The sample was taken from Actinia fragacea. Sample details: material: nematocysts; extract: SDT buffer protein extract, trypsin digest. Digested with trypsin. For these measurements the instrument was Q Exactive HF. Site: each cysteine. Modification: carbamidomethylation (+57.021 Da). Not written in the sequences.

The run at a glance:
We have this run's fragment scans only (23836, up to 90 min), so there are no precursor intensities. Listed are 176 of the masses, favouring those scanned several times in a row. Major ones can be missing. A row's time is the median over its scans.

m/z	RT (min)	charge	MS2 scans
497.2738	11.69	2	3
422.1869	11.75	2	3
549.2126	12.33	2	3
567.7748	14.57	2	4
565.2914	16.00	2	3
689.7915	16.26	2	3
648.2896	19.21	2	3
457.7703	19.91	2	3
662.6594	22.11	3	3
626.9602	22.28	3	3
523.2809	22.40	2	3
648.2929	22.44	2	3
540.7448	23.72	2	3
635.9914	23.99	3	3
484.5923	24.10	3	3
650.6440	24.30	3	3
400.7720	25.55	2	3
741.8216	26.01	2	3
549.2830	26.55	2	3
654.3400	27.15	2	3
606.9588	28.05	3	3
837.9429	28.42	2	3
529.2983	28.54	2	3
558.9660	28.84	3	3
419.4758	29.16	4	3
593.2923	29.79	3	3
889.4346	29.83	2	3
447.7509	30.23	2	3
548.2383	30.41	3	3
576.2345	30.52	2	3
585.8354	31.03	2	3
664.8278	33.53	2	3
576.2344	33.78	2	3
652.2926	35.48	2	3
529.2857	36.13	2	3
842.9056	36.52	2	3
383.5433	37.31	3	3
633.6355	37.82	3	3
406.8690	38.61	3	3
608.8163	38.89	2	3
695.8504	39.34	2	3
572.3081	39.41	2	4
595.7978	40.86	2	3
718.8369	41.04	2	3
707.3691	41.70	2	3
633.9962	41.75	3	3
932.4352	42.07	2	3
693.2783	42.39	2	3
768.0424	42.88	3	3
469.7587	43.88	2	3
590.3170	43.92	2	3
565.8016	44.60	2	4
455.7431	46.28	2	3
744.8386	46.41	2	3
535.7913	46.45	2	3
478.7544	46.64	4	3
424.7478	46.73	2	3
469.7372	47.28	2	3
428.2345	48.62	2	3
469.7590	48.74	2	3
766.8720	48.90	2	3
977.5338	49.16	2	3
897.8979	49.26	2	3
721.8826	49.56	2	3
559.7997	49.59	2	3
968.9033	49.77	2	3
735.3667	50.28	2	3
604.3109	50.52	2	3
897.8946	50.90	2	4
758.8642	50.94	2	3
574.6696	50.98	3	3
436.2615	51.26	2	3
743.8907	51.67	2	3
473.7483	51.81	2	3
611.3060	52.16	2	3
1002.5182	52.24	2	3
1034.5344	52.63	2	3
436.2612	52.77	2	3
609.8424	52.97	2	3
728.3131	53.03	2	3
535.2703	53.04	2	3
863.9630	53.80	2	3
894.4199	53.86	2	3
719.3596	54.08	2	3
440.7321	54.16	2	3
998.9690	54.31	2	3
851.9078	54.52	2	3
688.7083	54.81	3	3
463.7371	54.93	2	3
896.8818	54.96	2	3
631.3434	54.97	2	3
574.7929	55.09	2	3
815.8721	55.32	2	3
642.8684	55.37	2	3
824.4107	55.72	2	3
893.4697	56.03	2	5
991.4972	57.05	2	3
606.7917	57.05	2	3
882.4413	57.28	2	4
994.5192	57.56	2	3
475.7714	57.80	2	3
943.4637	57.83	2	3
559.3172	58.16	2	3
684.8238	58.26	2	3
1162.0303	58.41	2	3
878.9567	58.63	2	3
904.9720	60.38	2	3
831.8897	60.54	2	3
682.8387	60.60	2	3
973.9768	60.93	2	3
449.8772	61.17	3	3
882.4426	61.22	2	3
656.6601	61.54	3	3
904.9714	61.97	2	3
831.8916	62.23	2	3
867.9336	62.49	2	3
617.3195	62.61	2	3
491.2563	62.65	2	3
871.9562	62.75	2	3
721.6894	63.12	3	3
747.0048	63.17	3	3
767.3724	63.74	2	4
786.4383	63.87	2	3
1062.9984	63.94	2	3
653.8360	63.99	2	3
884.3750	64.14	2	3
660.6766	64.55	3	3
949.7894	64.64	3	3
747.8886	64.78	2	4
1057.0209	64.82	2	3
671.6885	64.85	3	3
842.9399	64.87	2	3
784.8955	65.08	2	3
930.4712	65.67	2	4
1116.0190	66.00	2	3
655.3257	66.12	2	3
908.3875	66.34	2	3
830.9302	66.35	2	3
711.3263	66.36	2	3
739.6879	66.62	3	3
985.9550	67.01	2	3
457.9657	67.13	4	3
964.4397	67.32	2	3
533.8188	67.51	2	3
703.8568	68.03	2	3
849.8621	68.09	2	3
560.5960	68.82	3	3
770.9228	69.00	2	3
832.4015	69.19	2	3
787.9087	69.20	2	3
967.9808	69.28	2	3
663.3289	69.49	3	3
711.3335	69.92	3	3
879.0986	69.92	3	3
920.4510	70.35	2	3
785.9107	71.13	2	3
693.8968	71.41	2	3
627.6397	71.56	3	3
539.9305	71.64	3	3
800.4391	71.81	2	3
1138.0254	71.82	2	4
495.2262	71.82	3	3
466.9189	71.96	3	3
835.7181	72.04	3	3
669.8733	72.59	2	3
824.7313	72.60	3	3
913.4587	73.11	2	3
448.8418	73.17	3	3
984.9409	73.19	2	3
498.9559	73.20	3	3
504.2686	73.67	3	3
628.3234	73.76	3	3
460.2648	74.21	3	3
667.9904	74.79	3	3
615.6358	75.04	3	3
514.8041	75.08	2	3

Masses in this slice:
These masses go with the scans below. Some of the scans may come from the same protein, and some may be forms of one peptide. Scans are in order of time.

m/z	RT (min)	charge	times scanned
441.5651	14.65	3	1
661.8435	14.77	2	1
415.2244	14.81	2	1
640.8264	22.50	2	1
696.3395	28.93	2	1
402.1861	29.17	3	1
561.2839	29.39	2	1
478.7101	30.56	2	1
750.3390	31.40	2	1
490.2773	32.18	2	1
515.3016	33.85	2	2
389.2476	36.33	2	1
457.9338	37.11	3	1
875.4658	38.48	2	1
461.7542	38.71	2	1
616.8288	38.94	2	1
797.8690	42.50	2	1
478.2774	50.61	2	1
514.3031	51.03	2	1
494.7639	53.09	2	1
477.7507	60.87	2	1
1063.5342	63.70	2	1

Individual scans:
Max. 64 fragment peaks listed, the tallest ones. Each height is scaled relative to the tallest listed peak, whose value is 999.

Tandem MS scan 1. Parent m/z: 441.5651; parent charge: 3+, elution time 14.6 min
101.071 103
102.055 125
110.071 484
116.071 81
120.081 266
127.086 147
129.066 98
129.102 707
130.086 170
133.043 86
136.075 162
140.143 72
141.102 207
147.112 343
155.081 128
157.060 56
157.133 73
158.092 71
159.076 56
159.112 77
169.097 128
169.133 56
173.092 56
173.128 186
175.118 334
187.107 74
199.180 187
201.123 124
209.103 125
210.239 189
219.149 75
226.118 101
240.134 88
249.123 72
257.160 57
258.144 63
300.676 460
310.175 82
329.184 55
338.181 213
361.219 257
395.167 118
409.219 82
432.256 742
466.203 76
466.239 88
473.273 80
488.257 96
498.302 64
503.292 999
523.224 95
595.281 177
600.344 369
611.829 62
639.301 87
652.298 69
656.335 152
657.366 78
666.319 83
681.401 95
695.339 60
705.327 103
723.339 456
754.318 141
What it could be:
1. TVHAGEAGPAASVR	secure
Protein: Adenosine deaminase (LOC116293184, A0A6P8HN78, Actinia tenebrosa)
Fragment matches: {"y1": 175.12, "y3": 361.22, "y4": 432.26, "y5": 503.29, "y6": 600.34, "y6(2+)": 300.68, "y7": 657.37, "y7(2+)": 329.18, "b2": 201.12, "b3": 338.18, "b4": 409.22, "b5": 466.24, "b6": 595.28, "b7": 666.32, "b8": 723.34, "y1-NH3": 158.09, "y2-NH3": 257.16, "b8-H2O": 705.33, "a2": 173.13, "int(AG-CO)": 101.07, "int(GP-CO)": 127.09, "int(AG)": 129.07, "int(PA-CO)": 141.10, "int(GP)": 155.08, "int(AS)": 159.08, "int(SV-CO)": 159.11, "int(PA)": 169.10, "int(SV)": 187.11, "int(HA)": 209.10, "int(AGP)": 226.12, "int(PAA)": 240.13, "int(ASV)": 258.14, "int(HAGE)": 395.17, "immonium E": 102.06, "immonium H": 110.07}

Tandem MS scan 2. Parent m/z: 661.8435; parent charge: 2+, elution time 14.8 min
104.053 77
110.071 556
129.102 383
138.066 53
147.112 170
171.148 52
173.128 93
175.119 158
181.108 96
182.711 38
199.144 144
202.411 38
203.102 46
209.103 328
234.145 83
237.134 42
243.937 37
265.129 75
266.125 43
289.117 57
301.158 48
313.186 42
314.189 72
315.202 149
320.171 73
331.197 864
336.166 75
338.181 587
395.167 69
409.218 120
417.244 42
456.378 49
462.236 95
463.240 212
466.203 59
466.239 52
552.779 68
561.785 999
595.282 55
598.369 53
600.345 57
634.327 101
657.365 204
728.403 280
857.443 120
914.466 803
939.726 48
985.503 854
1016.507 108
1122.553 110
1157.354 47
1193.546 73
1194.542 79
Same neutral mass as scan 1, in a different charge state and at about the same time. Recurring here: that scan's b3, b4, b5, b6, y1, y6 and y7.
What it could be:
1. TVHAGEAGPAASVR	secure
Protein: Adenosine deaminase (LOC116293184, A0A6P8HN78, Actinia tenebrosa)
Fragment matches: {"y1": 175.12, "y6": 600.35, "y7": 657.37, "y8": 728.40, "y9": 857.44, "y10": 914.47, "y11": 985.50, "y12": 1122.55, "y12(2+)": 561.79, "b3": 338.18, "b4": 409.22, "b5": 466.24, "b6": 595.28, "y12-H2O(2+)": 552.78, "b3-H2O": 320.17, "a2": 173.13, "int(HA-CO)": 181.11, "int(HA)": 209.10, "int(VH)": 237.13, "int(HAG)": 266.13, "int(HAGE)": 395.17, "immonium H": 110.07}

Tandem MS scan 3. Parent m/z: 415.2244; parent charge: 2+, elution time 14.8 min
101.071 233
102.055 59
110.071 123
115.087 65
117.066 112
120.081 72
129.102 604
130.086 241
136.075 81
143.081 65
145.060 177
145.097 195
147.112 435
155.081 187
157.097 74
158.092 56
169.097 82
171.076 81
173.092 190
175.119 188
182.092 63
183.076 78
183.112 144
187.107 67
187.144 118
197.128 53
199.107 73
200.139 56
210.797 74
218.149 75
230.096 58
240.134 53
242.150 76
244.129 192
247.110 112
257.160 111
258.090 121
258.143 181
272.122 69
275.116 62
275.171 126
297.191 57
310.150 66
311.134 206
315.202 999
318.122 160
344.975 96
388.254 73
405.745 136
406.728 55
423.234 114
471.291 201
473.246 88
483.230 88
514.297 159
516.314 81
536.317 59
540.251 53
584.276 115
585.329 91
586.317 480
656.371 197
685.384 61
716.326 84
What it could be:
1. SGVDGVPAK	secure
Protein: Lysosomal alpha-glucosidase-like (LOC116308764, A0A6P8J4W8, Actinia tenebrosa)
Fragment matches: {"y1": 147.11, "y2": 218.15, "y3": 315.20, "y5": 471.29, "y6": 586.32, "y7": 685.38, "b2": 145.06, "b3": 244.13, "y1-H2O": 129.10, "y1-NH3": 130.09, "y2-H2O": 200.14, "y3-H2O": 297.19, "a2": 117.07, "int(GVD)": 272.12}

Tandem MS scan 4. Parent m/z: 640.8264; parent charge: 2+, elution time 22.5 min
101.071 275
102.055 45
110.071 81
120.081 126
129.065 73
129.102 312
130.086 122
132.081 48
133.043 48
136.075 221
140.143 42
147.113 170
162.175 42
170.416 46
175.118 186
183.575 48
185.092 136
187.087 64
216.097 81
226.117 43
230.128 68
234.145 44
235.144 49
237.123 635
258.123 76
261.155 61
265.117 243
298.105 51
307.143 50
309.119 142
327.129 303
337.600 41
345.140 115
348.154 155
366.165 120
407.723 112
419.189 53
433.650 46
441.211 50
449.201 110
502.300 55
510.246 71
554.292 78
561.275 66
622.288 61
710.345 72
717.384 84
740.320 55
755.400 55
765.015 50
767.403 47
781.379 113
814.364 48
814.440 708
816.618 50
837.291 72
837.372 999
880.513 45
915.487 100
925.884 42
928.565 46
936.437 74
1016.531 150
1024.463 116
What it could be:
1. TYTTPGASQINK	secure
Protein: Striatin-like (LOC116294898, A0A6P8I0P0, Actinia tenebrosa)
Fragment matches: {"y1": 147.11, "y2": 261.16, "y4": 502.30, "y7": 717.38, "y8": 814.44, "y8(2+)": 407.72, "y9": 915.49, "y10": 1016.53, "b2": 265.12, "b3": 366.17, "y1-H2O": 129.10, "y1-NH3": 130.09, "b3-H2O": 348.15, "b4-H2O": 449.20, "a2": 237.12, "int(GAS)": 216.10, "int(PGA)": 226.12, "int(PGASQ)": 441.21, "int(PGASQI)": 554.29, "immonium Q": 101.07, "immonium Y": 136.08}

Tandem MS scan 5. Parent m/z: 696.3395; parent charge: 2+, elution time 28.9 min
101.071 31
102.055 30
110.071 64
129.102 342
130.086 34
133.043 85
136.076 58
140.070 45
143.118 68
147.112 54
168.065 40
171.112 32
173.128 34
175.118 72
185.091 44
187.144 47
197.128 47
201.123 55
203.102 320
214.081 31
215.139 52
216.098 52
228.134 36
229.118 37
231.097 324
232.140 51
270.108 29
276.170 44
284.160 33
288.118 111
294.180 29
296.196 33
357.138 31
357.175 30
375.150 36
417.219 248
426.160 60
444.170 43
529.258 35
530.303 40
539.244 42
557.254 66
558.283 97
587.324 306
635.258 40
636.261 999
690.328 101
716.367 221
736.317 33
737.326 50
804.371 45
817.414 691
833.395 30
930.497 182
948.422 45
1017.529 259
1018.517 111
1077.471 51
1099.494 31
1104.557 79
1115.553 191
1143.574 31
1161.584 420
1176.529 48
What it could be:
1. TEGSSITEGIGQGR	secure
Protein: Cysteine synthase 1 (LOC116306710, A0A6P8J5B4, Actinia tenebrosa)
Fragment matches: {"y1": 175.12, "y2": 232.14, "y4": 417.22, "y5": 530.30, "y6": 587.32, "y7": 716.37, "y8": 817.41, "y9": 930.50, "y10": 1017.53, "y11": 1104.56, "y12": 1161.58, "b2": 231.10, "b3": 288.12, "b4": 375.15, "y12-H2O": 1143.57, "b3-H2O": 270.11, "b4-H2O": 357.14, "b5-H2O": 444.17, "b6-H2O": 557.25, "a2": 203.10, "int(GI-CO)": 143.12, "int(GI)": 171.11, "int(SI-CO)": 173.13, "int(IT-CO)": 187.14, "int(IT-H2O)": 197.13, "int(SI)": 201.12, "int(IT)": 215.14, "int(GIG)": 228.13, "int(EGIG)": 357.18, "immonium Q": 101.07, "immonium E": 102.06}

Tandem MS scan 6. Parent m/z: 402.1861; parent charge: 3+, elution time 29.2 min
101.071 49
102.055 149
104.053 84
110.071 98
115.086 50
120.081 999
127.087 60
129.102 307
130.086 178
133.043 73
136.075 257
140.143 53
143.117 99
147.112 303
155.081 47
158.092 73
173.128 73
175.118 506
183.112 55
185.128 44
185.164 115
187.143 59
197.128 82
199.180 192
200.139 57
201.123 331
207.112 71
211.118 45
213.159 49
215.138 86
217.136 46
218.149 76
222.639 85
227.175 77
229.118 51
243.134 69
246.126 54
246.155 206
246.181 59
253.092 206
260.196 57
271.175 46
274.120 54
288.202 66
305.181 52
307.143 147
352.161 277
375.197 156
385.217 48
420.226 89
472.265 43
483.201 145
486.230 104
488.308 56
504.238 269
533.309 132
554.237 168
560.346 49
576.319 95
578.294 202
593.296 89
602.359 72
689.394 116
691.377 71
What it could be:
1. DHVMAFEEAR	secure
Protein: Adenosine deaminase (LOC116293184, A0A6P8HN78, Actinia tenebrosa)
Fragment matches: {"y1": 175.12, "y2": 246.16, "y3": 375.20, "y4": 504.24, "b2": 253.09, "b3": 352.16, "b4": 483.20, "b5": 554.24, "y1-NH3": 158.09, "y4-H2O": 486.23, "immonium E": 102.06, "immonium M": 104.05, "immonium H": 110.07, "immonium F": 120.08}

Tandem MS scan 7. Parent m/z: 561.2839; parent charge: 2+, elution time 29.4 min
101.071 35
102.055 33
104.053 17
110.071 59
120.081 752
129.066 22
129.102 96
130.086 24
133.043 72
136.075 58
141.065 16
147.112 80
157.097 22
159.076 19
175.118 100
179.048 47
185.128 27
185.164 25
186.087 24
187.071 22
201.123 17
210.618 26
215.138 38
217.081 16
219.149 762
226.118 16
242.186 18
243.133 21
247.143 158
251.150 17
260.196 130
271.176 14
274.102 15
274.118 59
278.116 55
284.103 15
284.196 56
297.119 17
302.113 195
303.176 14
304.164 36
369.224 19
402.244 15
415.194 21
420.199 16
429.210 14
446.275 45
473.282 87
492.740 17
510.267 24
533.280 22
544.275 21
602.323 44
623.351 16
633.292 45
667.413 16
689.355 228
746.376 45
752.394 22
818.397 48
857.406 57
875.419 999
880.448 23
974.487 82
What it could be:
1. FVGESEANIR	secure
Protein: Vesicle-fusing ATPase (LOC116306047, A0A6P8IX45, Actinia tenebrosa)
Fragment matches: {"y1": 175.12, "y3": 402.24, "y4": 473.28, "y5": 602.32, "y6": 689.36, "y7": 818.40, "y8": 875.42, "y9": 974.49, "b2": 247.14, "b3": 304.16, "y2-NH3": 271.18, "y8-H2O": 857.41, "y8-H2O(2+)": 429.21, "b4-H2O": 415.19, "a2": 219.15, "int(VG-CO)": 129.10, "int(VG)": 157.10, "int(GE-CO)": 159.08, "int(AN)": 186.09, "int(GE)": 187.07, "int(ES)": 217.08, "int(GES)": 274.10, "immonium E": 102.06, "immonium F": 120.08}

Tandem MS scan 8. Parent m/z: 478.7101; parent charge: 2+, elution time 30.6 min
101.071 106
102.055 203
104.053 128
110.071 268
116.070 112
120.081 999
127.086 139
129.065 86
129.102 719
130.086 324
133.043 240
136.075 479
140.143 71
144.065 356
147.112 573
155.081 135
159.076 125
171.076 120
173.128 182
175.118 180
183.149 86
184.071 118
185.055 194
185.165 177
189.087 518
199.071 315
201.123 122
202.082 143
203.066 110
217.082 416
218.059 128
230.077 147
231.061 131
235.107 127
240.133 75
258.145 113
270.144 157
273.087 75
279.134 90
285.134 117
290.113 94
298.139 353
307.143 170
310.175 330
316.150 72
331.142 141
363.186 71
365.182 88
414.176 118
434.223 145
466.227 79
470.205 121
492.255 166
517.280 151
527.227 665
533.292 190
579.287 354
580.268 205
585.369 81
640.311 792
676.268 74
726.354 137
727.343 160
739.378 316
What it could be: unknown
Some peaks fit a peptide that may have been co-isolated: DTVLGCYK, 2+, precursor 478.23. Ions: y1 147.11, b2 217.08, y2 310.18, b3 316.15, y3 470.21, y4 527.23, y5 640.31, y6 739.38

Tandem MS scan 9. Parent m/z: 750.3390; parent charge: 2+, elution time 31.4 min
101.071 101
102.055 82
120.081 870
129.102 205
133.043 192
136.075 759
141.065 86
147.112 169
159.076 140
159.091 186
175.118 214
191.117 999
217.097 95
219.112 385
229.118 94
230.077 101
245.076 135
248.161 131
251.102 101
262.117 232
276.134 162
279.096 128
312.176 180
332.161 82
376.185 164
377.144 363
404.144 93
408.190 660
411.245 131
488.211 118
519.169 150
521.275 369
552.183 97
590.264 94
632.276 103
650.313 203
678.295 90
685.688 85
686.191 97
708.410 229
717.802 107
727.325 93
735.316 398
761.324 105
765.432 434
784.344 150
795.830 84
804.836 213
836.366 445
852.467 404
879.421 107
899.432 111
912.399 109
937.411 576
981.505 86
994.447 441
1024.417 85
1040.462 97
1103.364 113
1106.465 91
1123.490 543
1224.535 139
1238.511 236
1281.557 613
What it could be:
1. AFGTEDQTEICTK	secure
Protein: Ribosome maturation protein SBDS (LOC116294751, A0A6P8HRY8, Actinia tenebrosa)
Fragment matches: {"y1": 147.11, "y2": 248.16, "y3": 408.19, "y4": 521.28, "y5": 650.31, "y6(2+)": 376.19, "y7": 879.42, "y8": 994.45, "y9": 1123.49, "y10": 1224.54, "y11": 1281.56, "b2": 219.11, "b3": 276.13, "y1-H2O": 129.10, "y9-NH3": 1106.47, "y11-H2O(2+)": 632.28, "b5-H2O": 488.21, "a2": 191.12, "int(GT-H2O)": 141.07, "int(GT)": 159.08, "int(ED)": 245.08, "immonium Q": 101.07, "immonium E": 102.06, "immonium F": 120.08, "immonium C(cam)": 133.04}
Likely also present: FNDWTTGTQCNR, 2+, precursor 750.32. Ions: y1 175.12, b2 262.12, b3 377.14, y5 678.30, y6 735.32, y7 836.37, y8 937.41, y10 1238.51

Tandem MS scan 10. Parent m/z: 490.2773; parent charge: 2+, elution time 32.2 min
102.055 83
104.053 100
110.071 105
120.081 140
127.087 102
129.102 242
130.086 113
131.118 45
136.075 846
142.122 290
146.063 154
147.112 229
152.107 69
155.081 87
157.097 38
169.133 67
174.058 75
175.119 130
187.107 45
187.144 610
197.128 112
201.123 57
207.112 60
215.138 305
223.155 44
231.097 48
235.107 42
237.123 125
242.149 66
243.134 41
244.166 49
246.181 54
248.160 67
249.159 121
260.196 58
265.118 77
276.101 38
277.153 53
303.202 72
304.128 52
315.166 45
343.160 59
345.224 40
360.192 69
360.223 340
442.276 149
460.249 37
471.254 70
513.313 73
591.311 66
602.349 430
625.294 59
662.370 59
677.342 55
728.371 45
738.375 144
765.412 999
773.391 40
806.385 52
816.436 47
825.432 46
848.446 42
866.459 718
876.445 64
What it could be:
1. ITYLEGGVK	secure
Protein: Gelsolin-like protein 1 (LOC116299199, A0A6P8I8X3, Actinia tenebrosa)
Fragment matches: {"y1": 147.11, "y2": 246.18, "y3": 303.20, "y4": 360.22, "y6": 602.35, "y7": 765.41, "y8": 866.46, "b2": 215.14, "b6": 677.34, "y1-H2O": 129.10, "y1-NH3": 130.09, "y5-H2O": 471.25, "y8-H2O": 848.45, "b2-H2O": 197.13, "b3-H2O": 360.19, "a2": 187.14, "int(GV)": 157.10, "int(TY-CO)": 237.12, "int(LE)": 243.13, "int(YL-CO)": 249.16, "int(TY)": 265.12, "int(YL)": 277.15, "int(EGGV)": 343.16, "immonium E": 102.06, "immonium Y": 136.08}

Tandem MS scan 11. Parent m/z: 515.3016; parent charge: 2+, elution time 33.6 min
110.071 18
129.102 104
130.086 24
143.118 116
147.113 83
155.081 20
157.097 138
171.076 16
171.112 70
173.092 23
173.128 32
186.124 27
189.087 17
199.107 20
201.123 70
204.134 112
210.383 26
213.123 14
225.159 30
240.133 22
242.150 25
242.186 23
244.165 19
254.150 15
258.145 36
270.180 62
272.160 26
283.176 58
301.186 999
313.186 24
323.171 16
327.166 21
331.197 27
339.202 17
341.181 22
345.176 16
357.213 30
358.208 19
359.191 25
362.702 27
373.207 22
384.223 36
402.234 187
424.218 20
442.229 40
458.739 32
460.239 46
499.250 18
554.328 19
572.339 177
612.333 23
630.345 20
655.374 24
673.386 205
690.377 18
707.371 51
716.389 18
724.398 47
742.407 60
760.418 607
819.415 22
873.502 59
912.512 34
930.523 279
What it could be:
1. GVLSKSVDPK	favoured
2. GVLKSSVDPK	outside chance
Fragment matches for the first candidate: {"y1": 147.11, "y2": 244.17, "y3": 359.19, "y6": 673.39, "y7": 760.42, "y8": 873.50, "b2": 157.10, "b3": 270.18, "b4": 357.21, "b6": 572.34, "y1-NH3": 130.09, "y3-H2O": 341.18, "y6-H2O": 655.37, "y7-H2O": 742.41, "b4-H2O": 339.20, "b6-H2O": 554.33, "a2": 129.10, "a3": 242.19, "int(SKSV)": 402.23}

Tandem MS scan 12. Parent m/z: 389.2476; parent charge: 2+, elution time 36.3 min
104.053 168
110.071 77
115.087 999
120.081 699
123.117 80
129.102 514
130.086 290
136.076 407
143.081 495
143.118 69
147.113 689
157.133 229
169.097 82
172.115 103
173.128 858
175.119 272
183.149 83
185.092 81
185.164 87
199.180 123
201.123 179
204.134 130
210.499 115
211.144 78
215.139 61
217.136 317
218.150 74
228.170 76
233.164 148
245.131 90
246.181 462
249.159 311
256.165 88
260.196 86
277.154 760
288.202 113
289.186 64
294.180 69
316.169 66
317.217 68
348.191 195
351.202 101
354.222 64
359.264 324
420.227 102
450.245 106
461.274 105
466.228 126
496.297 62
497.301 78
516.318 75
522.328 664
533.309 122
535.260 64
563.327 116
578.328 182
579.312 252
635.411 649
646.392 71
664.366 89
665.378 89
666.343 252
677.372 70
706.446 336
What it could be:
1. AALYLVK	secure
Protein: Cysteine synthase 1 (LOC116306710, A0A6P8J5B4, Actinia tenebrosa)
Fragment matches: {"y1": 147.11, "y2": 246.18, "y3": 359.26, "y4": 522.33, "y5": 635.41, "y6": 706.45, "b2": 143.08, "b3": 256.17, "y1-H2O": 129.10, "y1-NH3": 130.09, "a2": 115.09, "a3": 228.17, "int(ALY)": 348.19, "int(ALYL)": 461.27, "immonium Y": 136.08}

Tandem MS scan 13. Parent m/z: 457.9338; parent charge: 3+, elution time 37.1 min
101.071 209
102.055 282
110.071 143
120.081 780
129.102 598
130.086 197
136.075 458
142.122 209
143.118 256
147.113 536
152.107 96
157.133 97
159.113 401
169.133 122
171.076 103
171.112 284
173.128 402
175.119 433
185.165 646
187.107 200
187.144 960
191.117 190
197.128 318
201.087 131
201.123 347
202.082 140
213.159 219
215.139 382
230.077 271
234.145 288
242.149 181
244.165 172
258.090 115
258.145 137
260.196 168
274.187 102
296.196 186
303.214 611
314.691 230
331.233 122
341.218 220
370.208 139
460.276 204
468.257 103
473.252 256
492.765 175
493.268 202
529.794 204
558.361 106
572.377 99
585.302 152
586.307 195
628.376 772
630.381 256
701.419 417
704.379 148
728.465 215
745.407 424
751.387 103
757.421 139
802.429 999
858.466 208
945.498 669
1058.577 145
What it could be:
1. LTVISTEPLDKR	secure
Protein: Uncharacterized protein LOC116291958 (LOC116291958, A0A6P8HF54, Actinia tenebrosa)
Fragment matches: {"y1": 175.12, "y2": 303.21, "y5": 628.38, "y5(2+)": 314.69, "y6": 757.42, "y7": 858.47, "y8": 945.50, "y8(2+)": 473.25, "y9": 1058.58, "y9(2+)": 529.79, "b2": 215.14, "y6-H2O(2+)": 370.21, "b2-H2O": 197.13, "b3-H2O": 296.20, "a2": 187.14, "immonium E": 102.06}

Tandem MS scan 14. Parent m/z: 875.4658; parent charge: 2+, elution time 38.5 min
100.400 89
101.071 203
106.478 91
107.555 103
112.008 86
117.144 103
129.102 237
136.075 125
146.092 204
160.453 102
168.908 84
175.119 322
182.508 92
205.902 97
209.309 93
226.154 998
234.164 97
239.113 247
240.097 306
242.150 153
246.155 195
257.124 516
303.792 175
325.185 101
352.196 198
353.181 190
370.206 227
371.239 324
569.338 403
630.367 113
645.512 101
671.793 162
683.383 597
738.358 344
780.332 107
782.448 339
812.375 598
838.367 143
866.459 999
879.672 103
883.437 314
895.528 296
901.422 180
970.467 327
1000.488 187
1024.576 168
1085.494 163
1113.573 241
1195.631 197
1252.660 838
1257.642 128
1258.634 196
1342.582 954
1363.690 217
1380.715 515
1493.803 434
What it could be:
1. QQIQGGNEIVNPTPVR	secure
Protein: Striatin-like (LOC116294898, A0A6P8I0P0, Actinia tenebrosa)
Fragment matches: {"y1": 175.12, "y3": 371.24, "y5": 569.34, "y6": 683.38, "y7": 782.45, "y8": 895.53, "y9": 1024.58, "y11": 1195.63, "y12": 1252.66, "y13": 1380.72, "y14": 1493.80, "b2": 257.12, "b3": 370.21, "y13-NH3": 1363.69, "b2-H2O": 239.11, "b2-NH3": 240.10, "b3-H2O": 352.20, "b3-NH3": 353.18, "b8-NH3": 838.37, "a1": 101.07, "parent-H2O(2+)": 866.46, "int(QI)": 242.15}

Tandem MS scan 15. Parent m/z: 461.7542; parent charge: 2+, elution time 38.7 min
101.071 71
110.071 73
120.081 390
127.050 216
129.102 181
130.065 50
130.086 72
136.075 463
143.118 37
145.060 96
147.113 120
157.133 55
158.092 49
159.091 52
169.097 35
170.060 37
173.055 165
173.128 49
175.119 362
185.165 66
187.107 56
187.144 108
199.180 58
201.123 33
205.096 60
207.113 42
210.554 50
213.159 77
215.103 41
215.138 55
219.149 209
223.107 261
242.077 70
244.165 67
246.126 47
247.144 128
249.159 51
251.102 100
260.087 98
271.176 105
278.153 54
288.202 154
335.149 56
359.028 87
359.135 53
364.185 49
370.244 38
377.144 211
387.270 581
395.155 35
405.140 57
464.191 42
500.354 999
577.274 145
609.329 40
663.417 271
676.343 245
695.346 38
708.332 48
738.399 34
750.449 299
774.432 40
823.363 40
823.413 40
What it could be:
1. GDSYIVLR	secure
Protein: Gelsolin-like protein 1 (LOC116299199, A0A6P8I8X3, Actinia tenebrosa)
Fragment matches: {"y1": 175.12, "y2": 288.20, "y3": 387.27, "y4": 500.35, "y5": 663.42, "y6": 750.45, "b2": 173.06, "b3": 260.09, "y1-NH3": 158.09, "y2-NH3": 271.18, "y3-NH3": 370.24, "b3-H2O": 242.08, "b4-H2O": 405.14, "a2": 145.06, "int(IV-CO)": 185.17, "int(IV)": 213.16, "int(SY-CO)": 223.11, "int(SY)": 251.10, "int(SYI)": 364.19, "immonium Y": 136.08}

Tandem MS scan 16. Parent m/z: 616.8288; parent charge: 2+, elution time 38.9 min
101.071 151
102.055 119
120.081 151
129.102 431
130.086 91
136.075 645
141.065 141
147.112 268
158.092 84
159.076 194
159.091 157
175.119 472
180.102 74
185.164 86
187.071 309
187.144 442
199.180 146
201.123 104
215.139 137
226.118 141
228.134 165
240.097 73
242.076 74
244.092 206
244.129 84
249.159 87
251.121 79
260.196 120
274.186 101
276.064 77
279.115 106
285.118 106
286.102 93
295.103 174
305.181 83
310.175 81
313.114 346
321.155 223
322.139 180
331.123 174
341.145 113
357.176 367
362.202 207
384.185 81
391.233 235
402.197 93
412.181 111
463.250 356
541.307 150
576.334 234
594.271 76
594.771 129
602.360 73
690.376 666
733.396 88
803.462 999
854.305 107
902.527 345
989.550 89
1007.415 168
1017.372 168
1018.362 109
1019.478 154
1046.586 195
What it could be:
1. ADGSVLNLTGSAK	secure
Protein: Vesicle-fusing ATPase (LOC116306047, A0A6P8IX45, Actinia tenebrosa)
Fragment matches: {"y1": 147.11, "y3": 305.18, "y4": 362.20, "y5": 463.25, "y6": 576.33, "y7": 690.38, "y8": 803.46, "y9": 902.53, "y11": 1046.59, "b2": 187.07, "b3": 244.09, "b4": 331.12, "y1-H2O": 129.10, "y1-NH3": 130.09, "y2-NH3": 201.12, "b4-H2O": 313.11, "b5-H2O": 412.18, "a2": 159.08, "int(LT-CO)": 187.14, "int(LT)": 215.14, "int(GSV-H2O)": 226.12, "int(LN)": 228.13, "int(GSV)": 244.13}

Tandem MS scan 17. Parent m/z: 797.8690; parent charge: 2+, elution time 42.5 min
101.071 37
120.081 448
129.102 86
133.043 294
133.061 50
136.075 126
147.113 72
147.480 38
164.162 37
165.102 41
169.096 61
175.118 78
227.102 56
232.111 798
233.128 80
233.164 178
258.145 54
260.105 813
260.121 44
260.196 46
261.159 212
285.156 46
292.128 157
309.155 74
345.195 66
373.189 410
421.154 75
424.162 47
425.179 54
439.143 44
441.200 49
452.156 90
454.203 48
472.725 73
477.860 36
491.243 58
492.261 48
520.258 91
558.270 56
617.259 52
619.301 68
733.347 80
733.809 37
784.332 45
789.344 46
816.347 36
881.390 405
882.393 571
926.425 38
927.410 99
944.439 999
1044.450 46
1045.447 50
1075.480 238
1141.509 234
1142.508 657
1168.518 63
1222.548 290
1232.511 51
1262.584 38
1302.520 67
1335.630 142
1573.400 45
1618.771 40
What it could be:
1. CVIFMPNNQSQEK	secure
Protein: Cysteine synthase 1 (LOC116306710, A0A6P8J5B4, Actinia tenebrosa)
Fragment matches: {"y1": 147.11, "y4": 491.24, "y5": 619.30, "y6": 733.35, "y8": 944.44, "y8(2+)": 472.73, "y9": 1075.48, "y10": 1222.55, "y11": 1335.63, "b2": 260.11, "b3": 373.19, "b4": 520.26, "y1-H2O": 129.10, "y2-H2O": 258.15, "y8-H2O": 926.43, "y8-NH3": 927.41, "a1": 133.04, "a2": 232.11, "a3": 345.20, "a4": 492.26, "int(IF-CO)": 233.16, "int(IF)": 261.16, "int(PNNQ)": 454.20, "immonium Q": 101.07, "immonium F": 120.08}
Likely also present: SGFCPYPGGATCYR, 2+, precursor 796.83. Ions: y1 175.12, b3 292.13, b4 452.16, y8 881.39, y9 1044.45, y10 1141.51

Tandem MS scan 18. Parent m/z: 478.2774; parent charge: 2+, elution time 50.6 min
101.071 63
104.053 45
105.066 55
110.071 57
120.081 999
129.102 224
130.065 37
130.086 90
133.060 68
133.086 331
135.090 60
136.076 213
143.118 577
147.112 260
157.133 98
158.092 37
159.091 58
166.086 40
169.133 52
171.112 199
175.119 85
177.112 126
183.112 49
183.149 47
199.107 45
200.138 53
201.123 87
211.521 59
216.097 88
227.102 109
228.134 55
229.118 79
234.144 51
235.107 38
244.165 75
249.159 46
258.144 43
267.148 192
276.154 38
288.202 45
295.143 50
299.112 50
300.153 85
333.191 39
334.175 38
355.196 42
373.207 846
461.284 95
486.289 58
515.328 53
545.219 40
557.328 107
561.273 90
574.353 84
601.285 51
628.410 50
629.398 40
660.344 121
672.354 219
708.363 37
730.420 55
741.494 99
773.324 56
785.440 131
What it could be:
1. GLLDAIPEK	secure
Protein: Cysteine synthase 1 (LOC116306710, A0A6P8J5B4, Actinia tenebrosa)
Fragment matches: {"y1": 147.11, "y2": 276.15, "y3": 373.21, "y4": 486.29, "y5": 557.33, "y6": 672.35, "y7": 785.44, "b2": 171.11, "y1-H2O": 129.10, "y1-NH3": 130.09, "y2-H2O": 258.14, "y3-H2O": 355.20, "a2": 143.12, "int(LDA)": 300.15}

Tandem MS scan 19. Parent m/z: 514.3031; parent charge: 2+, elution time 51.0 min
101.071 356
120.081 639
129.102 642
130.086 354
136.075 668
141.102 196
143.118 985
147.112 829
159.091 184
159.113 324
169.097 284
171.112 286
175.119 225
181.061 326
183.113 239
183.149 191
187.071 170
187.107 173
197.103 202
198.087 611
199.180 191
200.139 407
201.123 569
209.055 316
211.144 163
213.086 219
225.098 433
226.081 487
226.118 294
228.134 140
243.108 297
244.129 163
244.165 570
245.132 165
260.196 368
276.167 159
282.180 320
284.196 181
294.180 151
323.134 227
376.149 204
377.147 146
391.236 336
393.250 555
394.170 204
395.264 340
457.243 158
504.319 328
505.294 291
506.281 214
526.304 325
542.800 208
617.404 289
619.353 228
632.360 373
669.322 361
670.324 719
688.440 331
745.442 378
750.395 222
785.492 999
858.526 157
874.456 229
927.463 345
What it could be:
1. QNPALLMLK	secure
Protein: Uncharacterized protein LOC116291958 (LOC116291958, A0A6P8HF54, Actinia tenebrosa)
Fragment matches: {"y1": 147.11, "y2": 260.20, "y3": 391.24, "y4": 504.32, "y5": 617.40, "y6": 688.44, "y7": 785.49, "y7(2+)": 393.25, "b2": 243.11, "y1-H2O": 129.10, "y1-NH3": 130.09, "b2-H2O": 225.10, "b2-NH3": 226.08, "b3-NH3": 323.13, "b4-NH3": 394.17, "b6-H2O": 619.35, "b7-H2O": 750.40, "a1": 101.07, "parent-H2O(2+)": 505.29, "int(PAL)": 282.18, "int(PALL)": 395.26, "int(PALLM)": 526.30}
Likely also present: GLILTSSLPK, 2+, precursor 514.82. Ions: b2 171.11, y2 244.17, b3 284.20, y6 632.36, y7 745.44, y8 858.53

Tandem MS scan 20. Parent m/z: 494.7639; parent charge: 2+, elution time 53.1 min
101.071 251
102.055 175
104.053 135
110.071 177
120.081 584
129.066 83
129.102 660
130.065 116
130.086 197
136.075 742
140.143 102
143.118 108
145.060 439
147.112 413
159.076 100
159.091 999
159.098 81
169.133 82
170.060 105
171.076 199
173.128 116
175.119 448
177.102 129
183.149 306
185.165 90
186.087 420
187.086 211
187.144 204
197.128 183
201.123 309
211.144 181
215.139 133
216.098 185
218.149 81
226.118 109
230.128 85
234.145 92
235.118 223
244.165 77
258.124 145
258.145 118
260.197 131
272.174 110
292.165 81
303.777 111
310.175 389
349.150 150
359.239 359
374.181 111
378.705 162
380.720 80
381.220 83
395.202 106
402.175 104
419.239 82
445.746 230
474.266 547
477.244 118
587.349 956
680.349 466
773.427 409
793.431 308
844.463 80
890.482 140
What it could be:
1. SGAWIDALR	secure
Protein: Uncharacterized protein LOC116288818 (LOC116288818, A0A6P8HG04, Actinia tenebrosa)
Fragment matches: {"y1": 175.12, "y3": 359.24, "y4": 474.27, "y5": 587.35, "y6": 773.43, "y7": 844.46, "b2": 145.06, "b3": 216.10, "b4": 402.18, "y6-NH3(2+)": 378.71, "a4": 374.18, "immonium W": 159.09}

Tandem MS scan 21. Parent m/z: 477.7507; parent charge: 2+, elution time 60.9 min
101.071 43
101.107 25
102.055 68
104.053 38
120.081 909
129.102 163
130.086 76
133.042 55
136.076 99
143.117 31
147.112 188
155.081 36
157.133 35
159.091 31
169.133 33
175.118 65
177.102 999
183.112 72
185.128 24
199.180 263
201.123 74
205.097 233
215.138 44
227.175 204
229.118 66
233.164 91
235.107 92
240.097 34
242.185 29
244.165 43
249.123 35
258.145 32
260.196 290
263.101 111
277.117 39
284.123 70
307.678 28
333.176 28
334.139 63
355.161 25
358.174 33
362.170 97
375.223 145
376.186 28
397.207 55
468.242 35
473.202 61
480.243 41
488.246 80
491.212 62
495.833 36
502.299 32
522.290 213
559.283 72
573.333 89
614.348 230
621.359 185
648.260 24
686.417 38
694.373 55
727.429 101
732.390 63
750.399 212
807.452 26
What it could be:
1. GFEVFDLK	secure
Protein: Uncharacterized protein LOC116291958 (LOC116291958, A0A6P8HF54, Actinia tenebrosa)
Fragment matches: {"y1": 147.11, "y2": 260.20, "y3": 375.22, "y4": 522.29, "y5": 621.36, "y6": 750.40, "b2": 205.10, "b3": 334.14, "y1-H2O": 129.10, "y1-NH3": 130.09, "y2-H2O": 242.19, "y6-H2O": 732.39, "a2": 177.10, "int(EV-CO)": 201.12, "int(EV)": 229.12, "int(FD-CO)": 235.11, "int(FE-CO)": 249.12, "int(FD)": 263.10, "int(FE)": 277.12, "int(FEV-H2O)": 358.17, "int(VFD)": 362.17, "int(FEV)": 376.19, "int(EVFD)": 491.21, "immonium K": 101.11, "immonium E": 102.06, "immonium F": 120.08}

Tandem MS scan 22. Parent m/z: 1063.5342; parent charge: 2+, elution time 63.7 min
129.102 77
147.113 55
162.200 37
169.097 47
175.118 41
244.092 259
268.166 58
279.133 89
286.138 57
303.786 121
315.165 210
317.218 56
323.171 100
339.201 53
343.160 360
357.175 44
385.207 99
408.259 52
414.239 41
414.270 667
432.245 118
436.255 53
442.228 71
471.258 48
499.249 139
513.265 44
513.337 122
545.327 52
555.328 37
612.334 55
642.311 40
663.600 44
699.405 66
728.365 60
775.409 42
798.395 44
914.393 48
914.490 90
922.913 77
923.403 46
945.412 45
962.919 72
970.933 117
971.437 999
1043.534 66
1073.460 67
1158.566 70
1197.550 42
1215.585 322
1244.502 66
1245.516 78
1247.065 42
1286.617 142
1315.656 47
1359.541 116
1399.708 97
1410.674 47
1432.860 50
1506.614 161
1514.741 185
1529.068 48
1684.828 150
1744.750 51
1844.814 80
What it could be:
1. DAGVVGIDLAGDESQGEVPAVK	secure
Protein: Adenosine deaminase (LOC116293184, A0A6P8HN78, Actinia tenebrosa)
Fragment matches: {"y1": 147.11, "y3": 317.22, "y4": 414.27, "y5": 513.34, "y7": 699.41, "y9": 914.49, "y10": 1043.53, "y11": 1158.57, "y12": 1215.59, "y13": 1286.62, "y14": 1399.71, "y15": 1514.74, "y17": 1684.83, "b3": 244.09, "b4": 343.16, "b5": 442.23, "b6": 499.25, "b7": 612.33, "y1-H2O": 129.10, "a4": 315.17, "a6": 471.26, "int(PA)": 169.10, "int(VPA)": 268.17, "int(GID)": 286.14, "int(DLAG)": 357.18, "int(VGID)": 385.21}

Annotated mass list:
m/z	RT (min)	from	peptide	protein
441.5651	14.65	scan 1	TVHAGEAGPAASVR	Adenosine deaminase (A0A6P8HN78)
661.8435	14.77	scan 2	TVHAGEAGPAASVR	Adenosine deaminase (A0A6P8HN78)
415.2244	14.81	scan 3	SGVDGVPAK	Lysosomal alpha-glucosidase-like (A0A6P8J4W8)
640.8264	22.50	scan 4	TYTTPGASQINK	Striatin-like (A0A6P8I0P0)
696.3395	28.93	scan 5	TEGSSITEGIGQGR	Cysteine synthase 1 (A0A6P8J5B4)
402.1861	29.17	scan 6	DHVMAFEEAR	Adenosine deaminase (A0A6P8HN78)
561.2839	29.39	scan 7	FVGESEANIR	Vesicle-fusing ATPase (A0A6P8IX45)
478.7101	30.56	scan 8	unlabelled	-
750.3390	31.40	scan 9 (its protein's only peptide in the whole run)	AFGTEDQTEICTK	Ribosome maturation protein SBDS (A0A6P8HRY8) (rests on one peptide)
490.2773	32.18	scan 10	ITYLEGGVK	Gelsolin-like protein 1 (A0A6P8I8X3)
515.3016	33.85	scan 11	GVLSKSVDPK (uncertain)	-
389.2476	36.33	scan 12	AALYLVK	Cysteine synthase 1 (A0A6P8J5B4)
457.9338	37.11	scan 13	LTVISTEPLDKR	Uncharacterized protein LOC116291958 (A0A6P8HF54)
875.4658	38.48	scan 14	QQIQGGNEIVNPTPVR	Striatin-like (A0A6P8I0P0)
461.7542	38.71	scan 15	GDSYIVLR	Gelsolin-like protein 1 (A0A6P8I8X3)
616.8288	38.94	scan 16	ADGSVLNLTGSAK	Vesicle-fusing ATPase (A0A6P8IX45)
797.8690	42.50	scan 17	CVIFMPNNQSQEK	Cysteine synthase 1 (A0A6P8J5B4)
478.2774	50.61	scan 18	GLLDAIPEK	Cysteine synthase 1 (A0A6P8J5B4)
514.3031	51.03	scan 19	QNPALLMLK	Uncharacterized protein LOC116291958 (A0A6P8HF54)
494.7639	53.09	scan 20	SGAWIDALR	Uncharacterized protein LOC116288818 (A0A6P8HG04)
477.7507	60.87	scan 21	GFEVFDLK	Uncharacterized protein LOC116291958 (A0A6P8HF54)
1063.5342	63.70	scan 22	DAGVVGIDLAGDESQGEVPAVK	Adenosine deaminase (A0A6P8HN78)

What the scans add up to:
- Scans 1, 2, 6 and 22: 3 peptides of Adenosine deaminase (LOC116293184, A0A6P8HN78, Actinia tenebrosa). These scans cover residues 210-241 and 248-261 of its 402 residues.
- Scans 4 and 14: 2 peptides of Striatin-like (LOC116294898, A0A6P8I0P0, Actinia tenebrosa). These scans cover residues 216-231 and 723-734 of its 845 residues.
- Scans 5, 12, 17 and 18: 4 peptides of Cysteine synthase 1 (LOC116306710, A0A6P8J5B4, Actinia tenebrosa). These scans cover residues 74-80, 117-129, 250-263 and 348-356 of its 362 residues.
- Scans 7 and 16: 2 peptides of Vesicle-fusing ATPase (LOC116306047, A0A6P8IX45, Actinia tenebrosa). These scans cover residues 186-198 and 292-301 of its 740 residues.
- Scans 10 and 15: 2 peptides of Gelsolin-like protein 1 (LOC116299199, A0A6P8I8X3, Actinia tenebrosa). These scans cover residues 72-79 and 145-153 of its 420 residues.
- Scans 13, 19 and 21: 3 peptides of Uncharacterized protein LOC116291958 (LOC116291958, A0A6P8HF54, Actinia tenebrosa). These scans cover residues 76-83, 110-121 and 899-907 of its 1076 residues.